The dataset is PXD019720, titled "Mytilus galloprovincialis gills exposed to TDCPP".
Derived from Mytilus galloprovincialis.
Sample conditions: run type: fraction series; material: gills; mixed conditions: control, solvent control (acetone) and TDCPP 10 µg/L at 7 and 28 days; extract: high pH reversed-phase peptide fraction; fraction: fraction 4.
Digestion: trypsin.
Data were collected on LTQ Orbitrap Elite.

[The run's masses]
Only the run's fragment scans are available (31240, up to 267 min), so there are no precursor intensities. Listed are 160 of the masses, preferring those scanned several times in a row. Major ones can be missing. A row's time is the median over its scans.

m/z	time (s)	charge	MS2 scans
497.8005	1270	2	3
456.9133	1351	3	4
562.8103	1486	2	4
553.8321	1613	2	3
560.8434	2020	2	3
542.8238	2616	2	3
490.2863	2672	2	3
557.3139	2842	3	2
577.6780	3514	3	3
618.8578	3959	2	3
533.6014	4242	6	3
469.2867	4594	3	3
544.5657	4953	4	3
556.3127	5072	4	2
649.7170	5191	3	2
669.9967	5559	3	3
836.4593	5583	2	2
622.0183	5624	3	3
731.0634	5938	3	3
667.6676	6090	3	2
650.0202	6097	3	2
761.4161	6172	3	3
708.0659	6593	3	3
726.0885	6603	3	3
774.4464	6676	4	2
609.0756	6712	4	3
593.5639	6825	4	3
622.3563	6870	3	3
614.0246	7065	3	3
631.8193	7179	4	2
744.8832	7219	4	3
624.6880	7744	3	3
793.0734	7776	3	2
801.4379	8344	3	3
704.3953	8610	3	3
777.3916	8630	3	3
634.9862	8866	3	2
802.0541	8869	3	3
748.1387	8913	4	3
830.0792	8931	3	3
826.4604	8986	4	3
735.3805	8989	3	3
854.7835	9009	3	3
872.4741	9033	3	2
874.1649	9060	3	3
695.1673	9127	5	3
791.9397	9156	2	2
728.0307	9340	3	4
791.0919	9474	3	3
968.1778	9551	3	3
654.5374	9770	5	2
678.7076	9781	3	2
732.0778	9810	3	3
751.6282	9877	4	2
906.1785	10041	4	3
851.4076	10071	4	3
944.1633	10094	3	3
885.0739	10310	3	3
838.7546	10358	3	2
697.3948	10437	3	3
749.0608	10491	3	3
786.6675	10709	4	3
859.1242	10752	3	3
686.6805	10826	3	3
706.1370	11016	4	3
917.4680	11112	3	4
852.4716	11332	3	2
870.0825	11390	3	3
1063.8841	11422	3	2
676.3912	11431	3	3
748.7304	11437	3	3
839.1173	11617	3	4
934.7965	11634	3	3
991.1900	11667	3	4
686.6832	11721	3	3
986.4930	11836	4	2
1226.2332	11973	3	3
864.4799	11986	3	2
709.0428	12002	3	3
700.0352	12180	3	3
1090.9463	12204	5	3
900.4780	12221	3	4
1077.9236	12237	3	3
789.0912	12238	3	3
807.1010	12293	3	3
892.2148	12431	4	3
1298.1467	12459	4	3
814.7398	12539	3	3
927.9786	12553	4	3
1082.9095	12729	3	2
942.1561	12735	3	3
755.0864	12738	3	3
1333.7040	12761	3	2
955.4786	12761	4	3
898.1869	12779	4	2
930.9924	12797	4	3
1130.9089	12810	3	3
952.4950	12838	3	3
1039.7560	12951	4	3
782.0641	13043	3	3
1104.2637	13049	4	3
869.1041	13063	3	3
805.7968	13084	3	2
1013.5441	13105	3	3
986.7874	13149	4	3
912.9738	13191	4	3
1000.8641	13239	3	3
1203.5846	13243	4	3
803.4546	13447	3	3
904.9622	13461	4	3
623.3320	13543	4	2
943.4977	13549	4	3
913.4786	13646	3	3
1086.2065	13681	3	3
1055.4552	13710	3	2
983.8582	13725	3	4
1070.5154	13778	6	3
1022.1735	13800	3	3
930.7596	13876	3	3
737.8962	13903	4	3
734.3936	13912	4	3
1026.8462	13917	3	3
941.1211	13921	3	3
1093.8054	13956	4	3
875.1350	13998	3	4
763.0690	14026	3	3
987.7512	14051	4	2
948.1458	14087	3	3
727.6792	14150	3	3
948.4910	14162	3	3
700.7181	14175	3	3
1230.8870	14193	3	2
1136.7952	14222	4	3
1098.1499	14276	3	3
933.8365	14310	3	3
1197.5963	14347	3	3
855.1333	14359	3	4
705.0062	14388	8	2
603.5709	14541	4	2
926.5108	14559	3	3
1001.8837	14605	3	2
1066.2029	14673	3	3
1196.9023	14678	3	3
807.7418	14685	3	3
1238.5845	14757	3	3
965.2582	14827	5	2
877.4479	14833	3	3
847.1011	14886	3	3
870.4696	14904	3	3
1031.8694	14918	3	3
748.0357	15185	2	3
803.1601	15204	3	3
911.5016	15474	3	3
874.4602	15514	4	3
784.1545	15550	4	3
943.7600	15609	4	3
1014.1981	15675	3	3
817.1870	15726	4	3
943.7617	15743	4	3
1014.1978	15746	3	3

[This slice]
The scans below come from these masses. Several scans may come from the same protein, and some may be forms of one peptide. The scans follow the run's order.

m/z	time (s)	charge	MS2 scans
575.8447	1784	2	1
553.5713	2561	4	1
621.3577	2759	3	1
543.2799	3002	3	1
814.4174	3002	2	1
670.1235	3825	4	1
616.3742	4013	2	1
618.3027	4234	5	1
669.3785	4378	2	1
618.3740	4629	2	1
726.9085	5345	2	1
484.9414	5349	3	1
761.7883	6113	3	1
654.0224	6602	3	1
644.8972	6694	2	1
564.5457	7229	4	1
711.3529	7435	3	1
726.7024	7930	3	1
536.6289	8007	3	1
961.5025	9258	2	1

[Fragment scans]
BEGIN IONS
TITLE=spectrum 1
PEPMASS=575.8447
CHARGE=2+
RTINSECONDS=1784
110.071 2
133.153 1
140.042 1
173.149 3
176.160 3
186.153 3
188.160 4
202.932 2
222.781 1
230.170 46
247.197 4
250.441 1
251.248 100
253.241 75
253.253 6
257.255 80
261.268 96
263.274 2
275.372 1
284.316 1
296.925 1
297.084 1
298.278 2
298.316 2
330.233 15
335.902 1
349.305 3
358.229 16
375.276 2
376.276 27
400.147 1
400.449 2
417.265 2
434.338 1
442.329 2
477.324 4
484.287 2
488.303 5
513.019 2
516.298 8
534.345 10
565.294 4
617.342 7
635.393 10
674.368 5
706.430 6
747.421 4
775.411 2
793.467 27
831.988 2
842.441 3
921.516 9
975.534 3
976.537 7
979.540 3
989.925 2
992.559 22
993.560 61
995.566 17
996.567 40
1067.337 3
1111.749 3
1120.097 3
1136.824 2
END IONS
Possible identities: {"[TMT6plex]-QSATGTK[TMT6plex]": "99%"}
Fragment matches:
* 230.170 = whole tag
* 330.233 = a1
* 358.229 = b1
* 376.276 = y1
* 417.265 = a2
* 477.324 = y2
* 488.303 = a3
* 516.298 = b3
* 534.345 = y3
* 617.342 = b4
* 635.393 = y4
* 674.368 = b5
* 706.430 = y5
* 747.421 = a6
* 775.411 = b6
* 793.467 = y6

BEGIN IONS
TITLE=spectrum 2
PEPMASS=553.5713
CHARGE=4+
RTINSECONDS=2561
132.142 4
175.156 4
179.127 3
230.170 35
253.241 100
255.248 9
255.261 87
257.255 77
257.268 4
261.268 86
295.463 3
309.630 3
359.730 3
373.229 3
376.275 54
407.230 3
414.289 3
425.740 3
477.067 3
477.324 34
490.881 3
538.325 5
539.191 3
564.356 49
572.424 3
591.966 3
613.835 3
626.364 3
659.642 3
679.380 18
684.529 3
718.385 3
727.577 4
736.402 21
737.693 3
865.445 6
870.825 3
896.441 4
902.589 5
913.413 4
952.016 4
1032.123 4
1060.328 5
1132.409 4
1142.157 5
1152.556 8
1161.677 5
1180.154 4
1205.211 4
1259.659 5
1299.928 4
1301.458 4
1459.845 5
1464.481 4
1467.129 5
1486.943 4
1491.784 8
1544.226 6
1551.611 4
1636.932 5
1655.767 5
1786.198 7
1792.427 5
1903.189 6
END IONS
Possible identities: {"[TMT6plex]-K[TMT6plex]K[TMT6plex]DGTEEGDSTK[TMT6plex]": "99%"}
Fragment matches:
* 230.170 = whole tag
* 376.275 = y1
* 477.324 = y2
* 564.356 = y3
* 679.380 = y4
* 718.385 = y5-H2O
* 736.402 = y5
* 865.445 = y6
* 1152.556 = y9

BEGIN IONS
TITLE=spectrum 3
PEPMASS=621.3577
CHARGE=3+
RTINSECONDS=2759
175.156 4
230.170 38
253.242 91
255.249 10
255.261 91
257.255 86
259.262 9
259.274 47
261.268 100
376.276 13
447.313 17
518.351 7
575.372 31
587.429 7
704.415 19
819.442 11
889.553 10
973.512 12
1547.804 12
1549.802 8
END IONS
Possible identities: {"[TMT6plex]-K[TMT6plex]STNGPDEGAAK[TMT6plex]": "99%"}
Fragment matches:
* 230.170 = whole tag
* 376.276 = y1
* 447.313 = y2
* 518.351 = y3
* 575.372 = y4
* 587.429 = b1
* 704.415 = y5
* 819.442 = y6
* 889.553 = b4
* 973.512 = y8

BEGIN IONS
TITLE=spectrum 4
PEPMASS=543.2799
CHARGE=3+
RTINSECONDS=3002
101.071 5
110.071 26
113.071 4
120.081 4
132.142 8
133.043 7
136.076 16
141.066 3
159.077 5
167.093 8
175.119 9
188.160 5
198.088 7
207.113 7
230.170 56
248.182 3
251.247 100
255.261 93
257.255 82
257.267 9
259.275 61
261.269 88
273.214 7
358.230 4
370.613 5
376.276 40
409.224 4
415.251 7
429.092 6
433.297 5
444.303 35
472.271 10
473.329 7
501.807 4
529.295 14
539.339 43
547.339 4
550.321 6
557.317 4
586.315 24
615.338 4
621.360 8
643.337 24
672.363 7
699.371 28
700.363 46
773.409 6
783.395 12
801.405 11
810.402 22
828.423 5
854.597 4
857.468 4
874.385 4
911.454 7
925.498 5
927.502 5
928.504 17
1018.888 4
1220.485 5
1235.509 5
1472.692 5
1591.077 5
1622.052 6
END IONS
Possible identities: {"[TMT6plex]-AGGGGGGGTQC[Carbamidomethyl]YK[TMT6plex]": "99%"}
Fragment matches:
* 101.071 = imm(Q)
* 133.043 = imm(C(cam))
* 136.076 = imm(Y)
* 230.170 = whole tag
* 273.214 = a1
* 358.230 = b2
* 376.276 = y1
* 415.251 = b3
* 472.271 = b4
* 529.295 = b5
* 539.339 = y2
* 586.315 = b6
* 615.338 = a7
* 643.337 = b7
* 672.363 = a8
* 699.371 = y3
* 700.363 = b8
* 773.409 = a9
* 783.395 = b9-H2O
* 801.405 = b9
* 810.402 = y4-NH3
* 911.454 = b10-H2O

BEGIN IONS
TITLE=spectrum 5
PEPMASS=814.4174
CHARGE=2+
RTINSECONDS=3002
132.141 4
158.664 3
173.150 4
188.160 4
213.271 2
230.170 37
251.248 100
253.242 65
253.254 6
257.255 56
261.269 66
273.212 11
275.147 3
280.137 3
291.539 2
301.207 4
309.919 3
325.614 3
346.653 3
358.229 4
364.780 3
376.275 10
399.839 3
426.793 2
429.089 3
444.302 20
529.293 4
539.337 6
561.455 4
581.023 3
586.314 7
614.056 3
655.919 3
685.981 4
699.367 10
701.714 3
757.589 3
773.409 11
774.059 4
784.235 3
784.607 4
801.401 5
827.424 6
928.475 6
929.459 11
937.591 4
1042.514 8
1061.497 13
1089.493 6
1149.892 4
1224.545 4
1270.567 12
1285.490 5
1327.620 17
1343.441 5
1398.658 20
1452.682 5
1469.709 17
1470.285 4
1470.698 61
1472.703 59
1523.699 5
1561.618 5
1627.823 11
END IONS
The same neutral mass as scan 4, at another charge and at about the same time. Shared peaks include scan 4's b2, b5, b6, b9, y1, y2 and y3.
Possible identities: {"[TMT6plex]-AGGGGGGGTQC[Carbamidomethyl]YK[TMT6plex]": "90%"}
Fragment matches:
* 230.170 = whole tag
* 273.212 = a1
* 301.207 = b1
* 358.229 = b2
* 376.275 = y1
* 529.293 = b5
* 539.337 = y2
* 586.314 = b6
* 699.367 = y3
* 773.409 = a9
* 801.401 = b9
* 827.424 = y4
* 928.475 = y5
* 929.459 = b10
* 1042.514 = y7
* 1061.497 = a11
* 1089.493 = b11
* 1327.620 = y12
* 1627.823 = precursor

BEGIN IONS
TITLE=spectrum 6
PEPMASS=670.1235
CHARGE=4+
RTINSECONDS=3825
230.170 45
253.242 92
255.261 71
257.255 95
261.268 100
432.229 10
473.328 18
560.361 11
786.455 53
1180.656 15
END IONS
Possible identities: {"[TMT6plex]-SDSK[TMT6plex]PETEDSK[TMT6plex]PESPK[TMT6plex]": "90%"}
Fragment matches:
* 230.170 = whole tag
* 432.229 = b2
* 473.328 = y2
* 560.361 = y3
* 786.455 = y5

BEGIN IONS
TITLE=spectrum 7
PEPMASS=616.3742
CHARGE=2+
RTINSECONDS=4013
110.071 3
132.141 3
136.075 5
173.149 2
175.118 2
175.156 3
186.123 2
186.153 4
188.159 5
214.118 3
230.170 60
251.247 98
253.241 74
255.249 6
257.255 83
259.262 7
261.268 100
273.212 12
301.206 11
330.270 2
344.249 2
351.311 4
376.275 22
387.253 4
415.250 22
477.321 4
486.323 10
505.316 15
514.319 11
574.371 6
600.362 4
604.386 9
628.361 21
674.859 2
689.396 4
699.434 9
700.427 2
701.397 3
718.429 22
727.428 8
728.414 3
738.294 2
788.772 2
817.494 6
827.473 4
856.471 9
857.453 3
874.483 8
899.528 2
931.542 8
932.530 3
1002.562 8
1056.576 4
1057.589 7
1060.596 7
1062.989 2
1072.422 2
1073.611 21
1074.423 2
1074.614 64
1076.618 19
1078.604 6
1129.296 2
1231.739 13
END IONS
Possible identities: {"[TMT6plex]-ANVNVEK[TMT6plex]": "99%"}
Fragment matches:
* 230.170 = whole tag
* 273.212 = a1
* 301.206 = b1
* 376.275 = y1
* 387.253 = a2
* 415.250 = b2
* 486.323 = a3
* 505.316 = y2
* 514.319 = b3
* 600.362 = a4
* 604.386 = y3
* 628.361 = b4
* 699.434 = a5
* 701.397 = y4-NH3
* 718.429 = y4
* 727.428 = b5
* 817.494 = y5
* 856.471 = b6
* 931.542 = y6
* 1231.739 = precursor

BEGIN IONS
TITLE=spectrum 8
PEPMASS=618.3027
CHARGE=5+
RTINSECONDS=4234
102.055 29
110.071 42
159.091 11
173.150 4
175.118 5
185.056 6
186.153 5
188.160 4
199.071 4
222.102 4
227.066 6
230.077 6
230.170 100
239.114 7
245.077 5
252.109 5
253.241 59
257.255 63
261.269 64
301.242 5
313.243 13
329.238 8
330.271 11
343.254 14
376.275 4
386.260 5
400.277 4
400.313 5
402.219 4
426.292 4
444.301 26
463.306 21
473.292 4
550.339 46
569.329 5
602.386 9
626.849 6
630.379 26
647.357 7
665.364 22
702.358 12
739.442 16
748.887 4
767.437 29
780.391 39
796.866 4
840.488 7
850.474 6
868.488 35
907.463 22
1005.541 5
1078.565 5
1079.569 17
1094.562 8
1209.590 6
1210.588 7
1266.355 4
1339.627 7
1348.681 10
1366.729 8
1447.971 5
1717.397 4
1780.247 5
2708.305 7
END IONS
Possible identities: {"[TMT6plex]-LTWHTHNDNEDEDNK[TMT6plex]DDSK[TMT6plex]S": "99%"}
Fragment matches:
* 102.055 = imm(E)
* 110.071 = imm(H)
* 159.091 = imm(W)
* 230.170 = whole tag
* 343.254 = b1
* 426.292 = b2-H2O
* 444.301 = b2
* 463.306 = y2
* 550.339 = y3
* 569.329 = y6(2+)
* 602.386 = a3
* 630.379 = b3
* 647.357 = y4-H2O
* 665.364 = y4
* 702.358 = int(DNK[TMT6plex]D)
* 739.442 = a4
* 767.437 = b4
* 780.391 = y5
* 796.866 = b11(2+)
* 840.488 = a5
* 850.474 = b5-H2O
* 868.488 = b5
* 1005.541 = b6
* 1366.729 = y8

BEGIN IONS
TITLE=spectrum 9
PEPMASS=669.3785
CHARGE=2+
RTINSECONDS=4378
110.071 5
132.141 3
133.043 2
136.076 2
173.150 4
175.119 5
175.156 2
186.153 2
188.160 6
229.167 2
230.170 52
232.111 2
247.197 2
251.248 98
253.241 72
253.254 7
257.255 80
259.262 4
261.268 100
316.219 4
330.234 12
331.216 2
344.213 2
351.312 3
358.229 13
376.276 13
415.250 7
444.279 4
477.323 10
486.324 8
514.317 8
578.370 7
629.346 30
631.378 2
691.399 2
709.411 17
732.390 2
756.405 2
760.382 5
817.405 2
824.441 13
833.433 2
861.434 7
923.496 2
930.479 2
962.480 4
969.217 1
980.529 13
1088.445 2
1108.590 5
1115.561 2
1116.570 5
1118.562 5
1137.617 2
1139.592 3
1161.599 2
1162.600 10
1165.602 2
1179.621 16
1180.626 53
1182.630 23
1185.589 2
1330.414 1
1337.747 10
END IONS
Possible identities: {"[TMT6plex]-QGVDMTTK[TMT6plex]": "99%"}
Fragment matches:
* 230.170 = whole tag
* 330.234 = a1
* 358.229 = b1
* 376.276 = y1
* 415.250 = b2
* 477.323 = y2
* 486.324 = a3
* 514.317 = b3
* 578.370 = y3
* 629.346 = b4
* 691.399 = y4-H2O
* 709.411 = y4
* 732.390 = a5
* 760.382 = b5
* 824.441 = y5
* 833.433 = a6
* 861.434 = b6
* 962.480 = b7
* 980.529 = y7
* 1337.747 = precursor

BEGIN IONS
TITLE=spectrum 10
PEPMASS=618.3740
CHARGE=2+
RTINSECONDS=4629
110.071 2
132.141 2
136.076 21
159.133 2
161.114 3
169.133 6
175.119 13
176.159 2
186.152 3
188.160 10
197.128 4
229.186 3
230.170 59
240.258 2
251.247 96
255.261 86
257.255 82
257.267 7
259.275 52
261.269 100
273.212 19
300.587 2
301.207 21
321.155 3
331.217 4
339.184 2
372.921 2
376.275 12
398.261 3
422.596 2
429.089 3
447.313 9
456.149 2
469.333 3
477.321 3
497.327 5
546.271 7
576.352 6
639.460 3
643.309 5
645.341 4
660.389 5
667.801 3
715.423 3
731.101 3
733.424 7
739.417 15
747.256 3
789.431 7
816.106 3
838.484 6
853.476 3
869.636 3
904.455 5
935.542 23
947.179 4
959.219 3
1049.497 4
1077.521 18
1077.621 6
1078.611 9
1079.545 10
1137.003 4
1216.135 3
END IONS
Possible identities: {"[TMT6plex]-APVYEAK[TMT6plex]": "99%"}
Fragment matches:
* 136.076 = imm(Y)
* 230.170 = whole tag
* 273.212 = a1
* 301.207 = b1
* 376.275 = y1
* 398.261 = b2
* 447.313 = y2
* 469.333 = a3
* 497.327 = b3
* 576.352 = y3
* 660.389 = b4
* 739.417 = y4
* 789.431 = b5
* 838.484 = y5
* 935.542 = y6

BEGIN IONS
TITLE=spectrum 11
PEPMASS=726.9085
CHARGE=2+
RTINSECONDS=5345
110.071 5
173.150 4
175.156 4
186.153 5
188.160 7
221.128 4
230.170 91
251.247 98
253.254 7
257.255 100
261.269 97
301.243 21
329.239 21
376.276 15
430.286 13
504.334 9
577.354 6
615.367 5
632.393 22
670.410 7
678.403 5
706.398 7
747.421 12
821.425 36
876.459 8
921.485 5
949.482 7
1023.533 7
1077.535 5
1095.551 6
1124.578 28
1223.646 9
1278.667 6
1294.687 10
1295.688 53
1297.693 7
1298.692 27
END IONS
Possible identities: {"[TMT6plex]-VTFEDQQK[TMT6plex]": "99%"}
Fragment matches:
* 230.170 = whole tag
* 301.243 = a1
* 329.239 = b1
* 376.276 = y1
* 430.286 = b2
* 504.334 = y2
* 577.354 = b3
* 615.367 = y3-NH3
* 632.393 = y3
* 678.403 = a4
* 706.398 = b4
* 747.421 = y4
* 821.425 = b5
* 876.459 = y5
* 921.485 = a6
* 949.482 = b6
* 1023.533 = y6
* 1077.535 = b7
* 1124.578 = y7

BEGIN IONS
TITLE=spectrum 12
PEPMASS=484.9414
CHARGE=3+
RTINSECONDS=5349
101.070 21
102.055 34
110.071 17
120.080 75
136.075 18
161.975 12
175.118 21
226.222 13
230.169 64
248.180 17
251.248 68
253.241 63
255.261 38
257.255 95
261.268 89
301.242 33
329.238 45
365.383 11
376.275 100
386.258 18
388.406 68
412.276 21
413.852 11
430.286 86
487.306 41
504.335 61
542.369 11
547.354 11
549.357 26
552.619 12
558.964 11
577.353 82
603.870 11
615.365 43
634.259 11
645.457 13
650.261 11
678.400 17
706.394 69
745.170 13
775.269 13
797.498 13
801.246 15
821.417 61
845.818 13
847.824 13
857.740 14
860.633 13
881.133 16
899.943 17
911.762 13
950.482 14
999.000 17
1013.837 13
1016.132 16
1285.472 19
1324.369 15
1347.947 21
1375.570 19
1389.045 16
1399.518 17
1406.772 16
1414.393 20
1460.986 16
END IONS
Same neutral mass as scan 11, at another charge and at about the same time. Shared peaks include scan 11's b1, b2, b3, b4, b5, y1 and y2.
Possible identities: {"[TMT6plex]-VTFEDQQK[TMT6plex]": "99%"}
Fragment matches:
* 101.070 = imm(Q)
* 102.055 = imm(E)
* 120.080 = imm(F)
* 230.169 = whole tag
* 301.242 = a1
* 329.238 = b1
* 376.275 = y1
* 412.276 = b2-H2O
* 430.286 = b2
* 487.306 = y2-NH3
* 504.335 = y2
* 549.357 = a3
* 577.353 = b3
* 615.365 = y3-NH3
* 678.400 = a4
* 706.394 = b4
* 821.417 = b5

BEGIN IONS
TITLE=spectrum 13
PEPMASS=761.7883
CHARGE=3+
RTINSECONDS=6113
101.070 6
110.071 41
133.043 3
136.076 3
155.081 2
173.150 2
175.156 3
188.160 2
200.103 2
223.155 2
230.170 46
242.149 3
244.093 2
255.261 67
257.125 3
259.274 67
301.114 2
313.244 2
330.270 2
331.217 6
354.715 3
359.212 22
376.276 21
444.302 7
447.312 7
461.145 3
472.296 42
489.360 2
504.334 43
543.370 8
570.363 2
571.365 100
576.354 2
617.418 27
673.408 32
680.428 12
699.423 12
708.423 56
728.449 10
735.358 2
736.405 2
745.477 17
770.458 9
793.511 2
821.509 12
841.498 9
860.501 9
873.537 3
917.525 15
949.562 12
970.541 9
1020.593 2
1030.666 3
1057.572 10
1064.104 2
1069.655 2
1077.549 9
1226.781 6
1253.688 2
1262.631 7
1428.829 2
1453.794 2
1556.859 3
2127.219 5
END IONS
Possible identities: {"[TMT6plex]-EIVQAAESPVK[TMT6plex]PAEK[TMT6plex]": "98%"}
Fragment matches:
* 101.070 = imm(Q)
* 230.170 = whole tag
* 331.217 = a1
* 359.212 = b1
* 376.276 = y1
* 444.302 = a2
* 472.296 = b2
* 543.370 = a3
* 571.365 = b3
* 576.354 = y3
* 673.408 = y4
* 699.423 = b4
* 770.458 = b5
* 841.498 = b6
* 970.541 = b7
* 1030.666 = y5
* 1057.572 = b8
* 1226.781 = y7
* 1253.688 = b10

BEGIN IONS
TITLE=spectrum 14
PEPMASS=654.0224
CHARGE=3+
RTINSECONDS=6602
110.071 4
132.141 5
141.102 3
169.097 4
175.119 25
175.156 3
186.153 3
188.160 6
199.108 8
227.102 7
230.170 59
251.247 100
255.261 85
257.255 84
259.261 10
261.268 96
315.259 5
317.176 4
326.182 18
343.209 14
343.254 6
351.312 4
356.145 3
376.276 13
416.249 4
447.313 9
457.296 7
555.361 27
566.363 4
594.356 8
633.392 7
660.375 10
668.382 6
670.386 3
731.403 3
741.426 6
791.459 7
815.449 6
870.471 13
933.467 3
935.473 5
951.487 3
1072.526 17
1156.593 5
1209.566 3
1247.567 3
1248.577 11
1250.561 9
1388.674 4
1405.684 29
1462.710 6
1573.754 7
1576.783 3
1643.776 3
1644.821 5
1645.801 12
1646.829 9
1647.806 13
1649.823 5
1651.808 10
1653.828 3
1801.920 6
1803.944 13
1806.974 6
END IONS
Possible identities: {"[TMT6plex]-WK[TMT6plex]DSDEADLVPAR": "99%"}
Fragment matches:
* 175.119 = y1
* 230.170 = whole tag
* 326.182 = y3-NH3
* 343.209 = y3
* 416.249 = b1
* 555.361 = y5
* 670.386 = y6
* 741.426 = y7
* 870.471 = y8
* 1072.526 = y10
* 1388.674 = b8-NH3

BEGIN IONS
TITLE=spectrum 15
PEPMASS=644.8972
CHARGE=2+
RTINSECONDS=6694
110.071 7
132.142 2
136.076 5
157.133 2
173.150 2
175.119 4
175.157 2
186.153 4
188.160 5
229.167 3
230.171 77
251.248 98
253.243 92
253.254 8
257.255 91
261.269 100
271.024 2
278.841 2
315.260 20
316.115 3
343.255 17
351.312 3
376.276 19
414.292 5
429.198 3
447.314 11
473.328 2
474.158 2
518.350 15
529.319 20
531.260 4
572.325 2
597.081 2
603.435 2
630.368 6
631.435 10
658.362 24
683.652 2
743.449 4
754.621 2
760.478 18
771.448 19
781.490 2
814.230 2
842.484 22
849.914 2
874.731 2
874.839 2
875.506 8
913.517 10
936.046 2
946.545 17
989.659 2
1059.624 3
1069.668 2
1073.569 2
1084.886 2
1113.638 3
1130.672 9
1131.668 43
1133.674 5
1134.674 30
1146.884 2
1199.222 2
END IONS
Possible identities: {"[TMT6plex]-IADELAAK[TMT6plex]": "99%"}
Fragment matches:
* 230.171 = whole tag
* 315.260 = a1
* 316.115 = int(ADE)
* 343.255 = b1
* 376.276 = y1
* 414.292 = b2
* 429.198 = int(ADEL)
* 447.314 = y2
* 518.350 = y3
* 529.319 = b3
* 630.368 = a4
* 631.435 = y4
* 658.362 = b4
* 743.449 = y5-NH3
* 760.478 = y5
* 771.448 = b5
* 842.484 = b6
* 875.506 = y6
* 913.517 = b7
* 946.545 = y7

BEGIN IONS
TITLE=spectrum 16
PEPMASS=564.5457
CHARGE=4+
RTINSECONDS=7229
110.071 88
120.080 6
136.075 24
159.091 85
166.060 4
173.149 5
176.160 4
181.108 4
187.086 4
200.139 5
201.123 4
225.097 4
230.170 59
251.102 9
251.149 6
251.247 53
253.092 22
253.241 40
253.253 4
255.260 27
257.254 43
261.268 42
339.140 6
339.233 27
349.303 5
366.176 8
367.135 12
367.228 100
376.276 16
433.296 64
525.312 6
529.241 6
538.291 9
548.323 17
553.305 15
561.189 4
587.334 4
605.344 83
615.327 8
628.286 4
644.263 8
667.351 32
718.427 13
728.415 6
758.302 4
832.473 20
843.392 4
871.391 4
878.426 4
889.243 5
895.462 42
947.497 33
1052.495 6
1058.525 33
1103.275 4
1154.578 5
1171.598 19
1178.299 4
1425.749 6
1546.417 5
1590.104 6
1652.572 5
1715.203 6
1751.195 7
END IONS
Possible identities: {"[TMT6plex]-HWNIDYLHDNIGDGK[TMT6plex]": "99%"}
Fragment matches:
* 110.071 = imm(H)
* 136.075 = imm(Y)
* 159.091 = imm(W)
* 225.097 = int(HD-CO)
* 230.170 = whole tag
* 251.149 = int(LH)
* 253.092 = int(HD)
* 339.233 = a1
* 366.176 = int(LHD)
* 367.135 = int(HDN)
* 367.228 = b1
* 376.276 = y1
* 433.296 = y2
* 525.312 = a2
* 529.241 = int(WNID)
* 548.323 = y3
* 553.305 = b2
* 587.334 = y4-H2O
* 605.344 = y4
* 667.351 = b3
* 718.427 = y5
* 832.473 = y6
* 878.426 = b5-NH3
* 895.462 = b5
* 947.497 = y7
* 1058.525 = b6
* 1154.578 = b7-NH3
* 1171.598 = b7

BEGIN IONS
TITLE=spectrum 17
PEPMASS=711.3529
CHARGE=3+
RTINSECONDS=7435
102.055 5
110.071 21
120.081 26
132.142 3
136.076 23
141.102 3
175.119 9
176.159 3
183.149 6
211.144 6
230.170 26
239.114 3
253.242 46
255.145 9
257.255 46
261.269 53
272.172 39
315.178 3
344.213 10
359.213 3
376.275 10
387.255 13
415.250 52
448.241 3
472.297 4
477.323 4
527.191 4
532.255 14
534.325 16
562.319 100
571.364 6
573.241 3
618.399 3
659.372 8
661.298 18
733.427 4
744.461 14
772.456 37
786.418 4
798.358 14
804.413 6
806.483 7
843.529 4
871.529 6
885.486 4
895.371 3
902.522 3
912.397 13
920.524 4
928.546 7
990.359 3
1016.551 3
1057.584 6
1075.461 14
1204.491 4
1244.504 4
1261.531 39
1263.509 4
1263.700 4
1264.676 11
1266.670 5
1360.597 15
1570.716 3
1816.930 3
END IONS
Possible identities: {"[TMT6plex]-NAFPLVGEYNHEMEPR": "99%"}
Fragment matches:
* 102.055 = imm(E)
* 110.071 = imm(H)
* 120.081 = imm(F)
* 136.076 = imm(Y)
* 175.119 = y1
* 183.149 = int(PL-CO)
* 211.144 = int(PL)
* 230.170 = whole tag
* 255.145 = y2-NH3
* 272.172 = y2
* 344.213 = b1
* 387.255 = a2
* 415.250 = b2
* 527.191 = int(HEME)
* 532.255 = y4
* 534.325 = a3
* 562.319 = b3
* 659.372 = b4
* 661.298 = y5
* 744.461 = a5
* 772.456 = b5
* 798.358 = y6
* 843.529 = a6
* 871.529 = b6
* 895.371 = y7-NH3
* 912.397 = y7
* 928.546 = b7
* 1057.584 = b8
* 1075.461 = y8
* 1244.504 = y10-NH3
* 1261.531 = y10
* 1360.597 = y11

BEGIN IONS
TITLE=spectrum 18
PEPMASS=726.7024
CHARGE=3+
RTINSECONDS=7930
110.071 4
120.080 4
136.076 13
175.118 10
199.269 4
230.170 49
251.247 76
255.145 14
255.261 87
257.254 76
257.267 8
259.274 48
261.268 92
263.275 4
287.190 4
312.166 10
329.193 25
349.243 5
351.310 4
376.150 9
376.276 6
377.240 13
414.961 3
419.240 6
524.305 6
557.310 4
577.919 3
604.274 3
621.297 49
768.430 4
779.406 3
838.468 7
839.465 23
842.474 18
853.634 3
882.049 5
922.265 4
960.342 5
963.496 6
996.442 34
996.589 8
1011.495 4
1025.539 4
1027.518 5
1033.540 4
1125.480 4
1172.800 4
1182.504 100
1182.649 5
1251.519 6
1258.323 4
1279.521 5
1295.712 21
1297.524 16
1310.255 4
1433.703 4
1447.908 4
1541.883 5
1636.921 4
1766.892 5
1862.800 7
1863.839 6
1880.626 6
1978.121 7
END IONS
Possible identities: {"[TMT6plex]-FFK[TMT6plex]N[Deamidated]GEPYDYEGPR": "99%"}
Fragment matches:
* 120.080 = imm(F)
* 136.076 = imm(Y)
* 175.118 = y1
* 230.170 = whole tag
* 255.145 = y2-NH3
* 312.166 = y3-NH3
* 329.193 = y3
* 349.243 = a1
* 376.150 = int(PYD)
* 377.240 = b1
* 524.305 = b2
* 604.274 = y5-NH3
* 621.297 = y5
* 779.406 = b9(2+)
* 996.442 = y8
* 996.589 = b4
* 1125.480 = y9
* 1182.504 = y10
* 1182.649 = b6
* 1279.521 = y11-H2O
* 1297.524 = y11

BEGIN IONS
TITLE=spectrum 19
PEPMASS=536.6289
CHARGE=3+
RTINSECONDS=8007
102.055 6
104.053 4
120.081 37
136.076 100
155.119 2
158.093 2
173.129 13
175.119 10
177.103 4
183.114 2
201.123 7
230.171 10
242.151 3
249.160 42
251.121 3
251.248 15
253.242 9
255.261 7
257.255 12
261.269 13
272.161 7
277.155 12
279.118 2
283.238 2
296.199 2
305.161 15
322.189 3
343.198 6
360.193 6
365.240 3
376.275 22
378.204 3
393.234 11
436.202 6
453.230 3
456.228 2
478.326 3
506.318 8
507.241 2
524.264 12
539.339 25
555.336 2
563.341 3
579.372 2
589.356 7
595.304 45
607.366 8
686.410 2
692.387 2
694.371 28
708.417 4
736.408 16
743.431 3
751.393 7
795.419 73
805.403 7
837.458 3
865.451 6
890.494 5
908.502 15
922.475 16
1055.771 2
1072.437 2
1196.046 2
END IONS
Possible identities: {"[TMT6plex]-YLTEEGFYK[TMT6plex]": "99%"}
Fragment matches:
* 102.055 = imm(E)
* 120.081 = imm(F)
* 136.076 = imm(Y)
* 230.171 = whole tag
* 365.240 = a1
* 376.275 = y1
* 393.234 = b1
* 478.326 = a2
* 506.318 = b2
* 539.339 = y2
* 579.372 = a3
* 589.356 = b3-H2O
* 607.366 = b3
* 686.410 = y3
* 708.417 = a4
* 736.408 = b4
* 743.431 = y4
* 837.458 = a5
* 865.451 = b5
* 922.475 = b6

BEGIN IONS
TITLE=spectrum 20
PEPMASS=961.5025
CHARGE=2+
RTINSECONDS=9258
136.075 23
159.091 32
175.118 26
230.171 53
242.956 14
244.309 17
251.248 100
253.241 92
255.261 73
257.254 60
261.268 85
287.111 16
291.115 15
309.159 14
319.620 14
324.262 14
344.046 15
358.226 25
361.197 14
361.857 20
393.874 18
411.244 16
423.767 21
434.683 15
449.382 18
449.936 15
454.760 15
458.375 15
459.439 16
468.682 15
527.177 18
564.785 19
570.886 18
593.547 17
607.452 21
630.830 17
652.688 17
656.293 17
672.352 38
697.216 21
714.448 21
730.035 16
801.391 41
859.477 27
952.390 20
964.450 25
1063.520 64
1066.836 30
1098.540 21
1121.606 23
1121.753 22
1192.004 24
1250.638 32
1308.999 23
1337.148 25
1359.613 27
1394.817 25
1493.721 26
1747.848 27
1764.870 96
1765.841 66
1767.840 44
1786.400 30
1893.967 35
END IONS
Possible identities: {"[TMT6plex]-QANEEYVILANSWR": "99%"}
Fragment matches:
* 136.075 = imm(Y)
* 159.091 = imm(W)
* 175.118 = y1
* 230.171 = whole tag
* 358.226 = b1
* 361.197 = y2
* 672.352 = b4
* 801.391 = b5
* 859.477 = y7
* 964.450 = b6
* 1063.520 = b7
* 1121.606 = y9
* 1250.638 = y10
* 1493.721 = y12

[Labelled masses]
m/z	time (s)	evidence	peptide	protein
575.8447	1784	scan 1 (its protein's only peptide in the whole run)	[TMT6plex]-QSATGTK[TMT6plex]	6-phosphofructokinase (A0A8B6H944) (rests on one peptide)
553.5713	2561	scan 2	[TMT6plex]-K[TMT6plex]K[TMT6plex]DGTEEGDSTK[TMT6plex]	5'-AMP-activated protein kinase subunit beta-1 (A0A8B6BQ82)
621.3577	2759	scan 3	[TMT6plex]-K[TMT6plex]STNGPDEGAAK[TMT6plex]	Chromobox protein 1 (A0A8B6FQN7)
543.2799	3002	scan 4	[TMT6plex]-AGGGGGGGTQC[Carbamidomethyl]YK[TMT6plex]	Cellular nucleic acid-binding protein (A0A8B6EM47)
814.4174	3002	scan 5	[TMT6plex]-AGGGGGGGTQC[Carbamidomethyl]YK[TMT6plex]	Cellular nucleic acid-binding protein (A0A8B6EM47)
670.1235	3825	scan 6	[TMT6plex]-SDSK[TMT6plex]PETEDSK[TMT6plex]PESPK[TMT6plex]	5'-AMP-activated protein kinase subunit beta-1 (A0A8B6BQ82)
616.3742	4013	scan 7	[TMT6plex]-ANVNVEK[TMT6plex]	Ras-related protein Rab-10 (A0A8B6E2U8)
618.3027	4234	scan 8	[TMT6plex]-LTWHTHNDNEDEDNK[TMT6plex]DDSK[TMT6plex]S	Chromobox protein 1 (A0A8B6FQN7)
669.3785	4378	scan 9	[TMT6plex]-QGVDMTTK[TMT6plex]	Ras-related protein Rab-10 (A0A8B6E2U8)
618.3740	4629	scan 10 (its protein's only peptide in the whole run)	[TMT6plex]-APVYEAK[TMT6plex]	PDZ domain-containing protein (A0A8B6HQJ7) (rests on one peptide)
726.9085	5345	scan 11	[TMT6plex]-VTFEDQQK[TMT6plex]	Prefoldin subunit 4 (A0A8B6GKW9)
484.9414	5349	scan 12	[TMT6plex]-VTFEDQQK[TMT6plex]	Prefoldin subunit 4 (A0A8B6GKW9)
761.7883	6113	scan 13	[TMT6plex]-EIVQAAESPVK[TMT6plex]PAEK[TMT6plex]	5'-AMP-activated protein kinase subunit beta-1 (A0A8B6BQ82)
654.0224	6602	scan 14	[TMT6plex]-WK[TMT6plex]DSDEADLVPAR	Chromobox protein 1 (A0A8B6FQN7)
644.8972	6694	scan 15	[TMT6plex]-IADELAAK[TMT6plex]	Glutamate synthase (NADPH/NADH) (A0A8B6CAD4)
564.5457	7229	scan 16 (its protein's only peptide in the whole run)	[TMT6plex]-HWNIDYLHDNIGDGK[TMT6plex]	Hypoxia-inducible factor 1-alpha inhibitor (HIF hydroxylase) (A0A8B6HCC6) (rests on one peptide)
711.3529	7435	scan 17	[TMT6plex]-NAFPLVGEYNHEMEPR	Protein disulfide-isomerase (A0A8B6BL85)
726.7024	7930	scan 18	[TMT6plex]-FFK[TMT6plex]N[Deamidated]GEPYDYEGPR	Protein disulfide-isomerase (A0A8B6BL85)
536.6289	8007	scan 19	[TMT6plex]-YLTEEGFYK[TMT6plex]	Dolichyl-diphosphooligosaccharide--protein glycosyltransferase subunit STT3A (A0A8B6H044)
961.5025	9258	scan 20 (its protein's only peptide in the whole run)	[TMT6plex]-QANEEYVILANSWR	Oligosaccharyltransferase complex subunit gamma (A0A8B6DQT8) (rests on one peptide)

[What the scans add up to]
- Scans 2, 6 and 13: 3 peptides of 5'-AMP-activated protein kinase subunit beta-1 (MGAL_10B085667, A0A8B6BQ82). These scans cover residues 10-21 and 80-110 of its 347 residues.
- Scans 3, 8 and 14: 3 peptides of Chromobox protein 1 (MGAL_10B053858, A0A8B6FQN7). These scans cover residues 27-38, 83-95 and 113-132 of its 132 residues.
- Scans 7 and 9: 2 peptides of Ras-related protein Rab-10 (MGAL_10B063610, A0A8B6E2U8). These scans cover residues 155-161 and 183-190 of its 199 residues.
- Scans 17 and 18: 2 peptides of Protein disulfide-isomerase (MGAL_10B042352, A0A8B6BL85). These scans cover residues 118-131 and 365-380 of its 617 residues.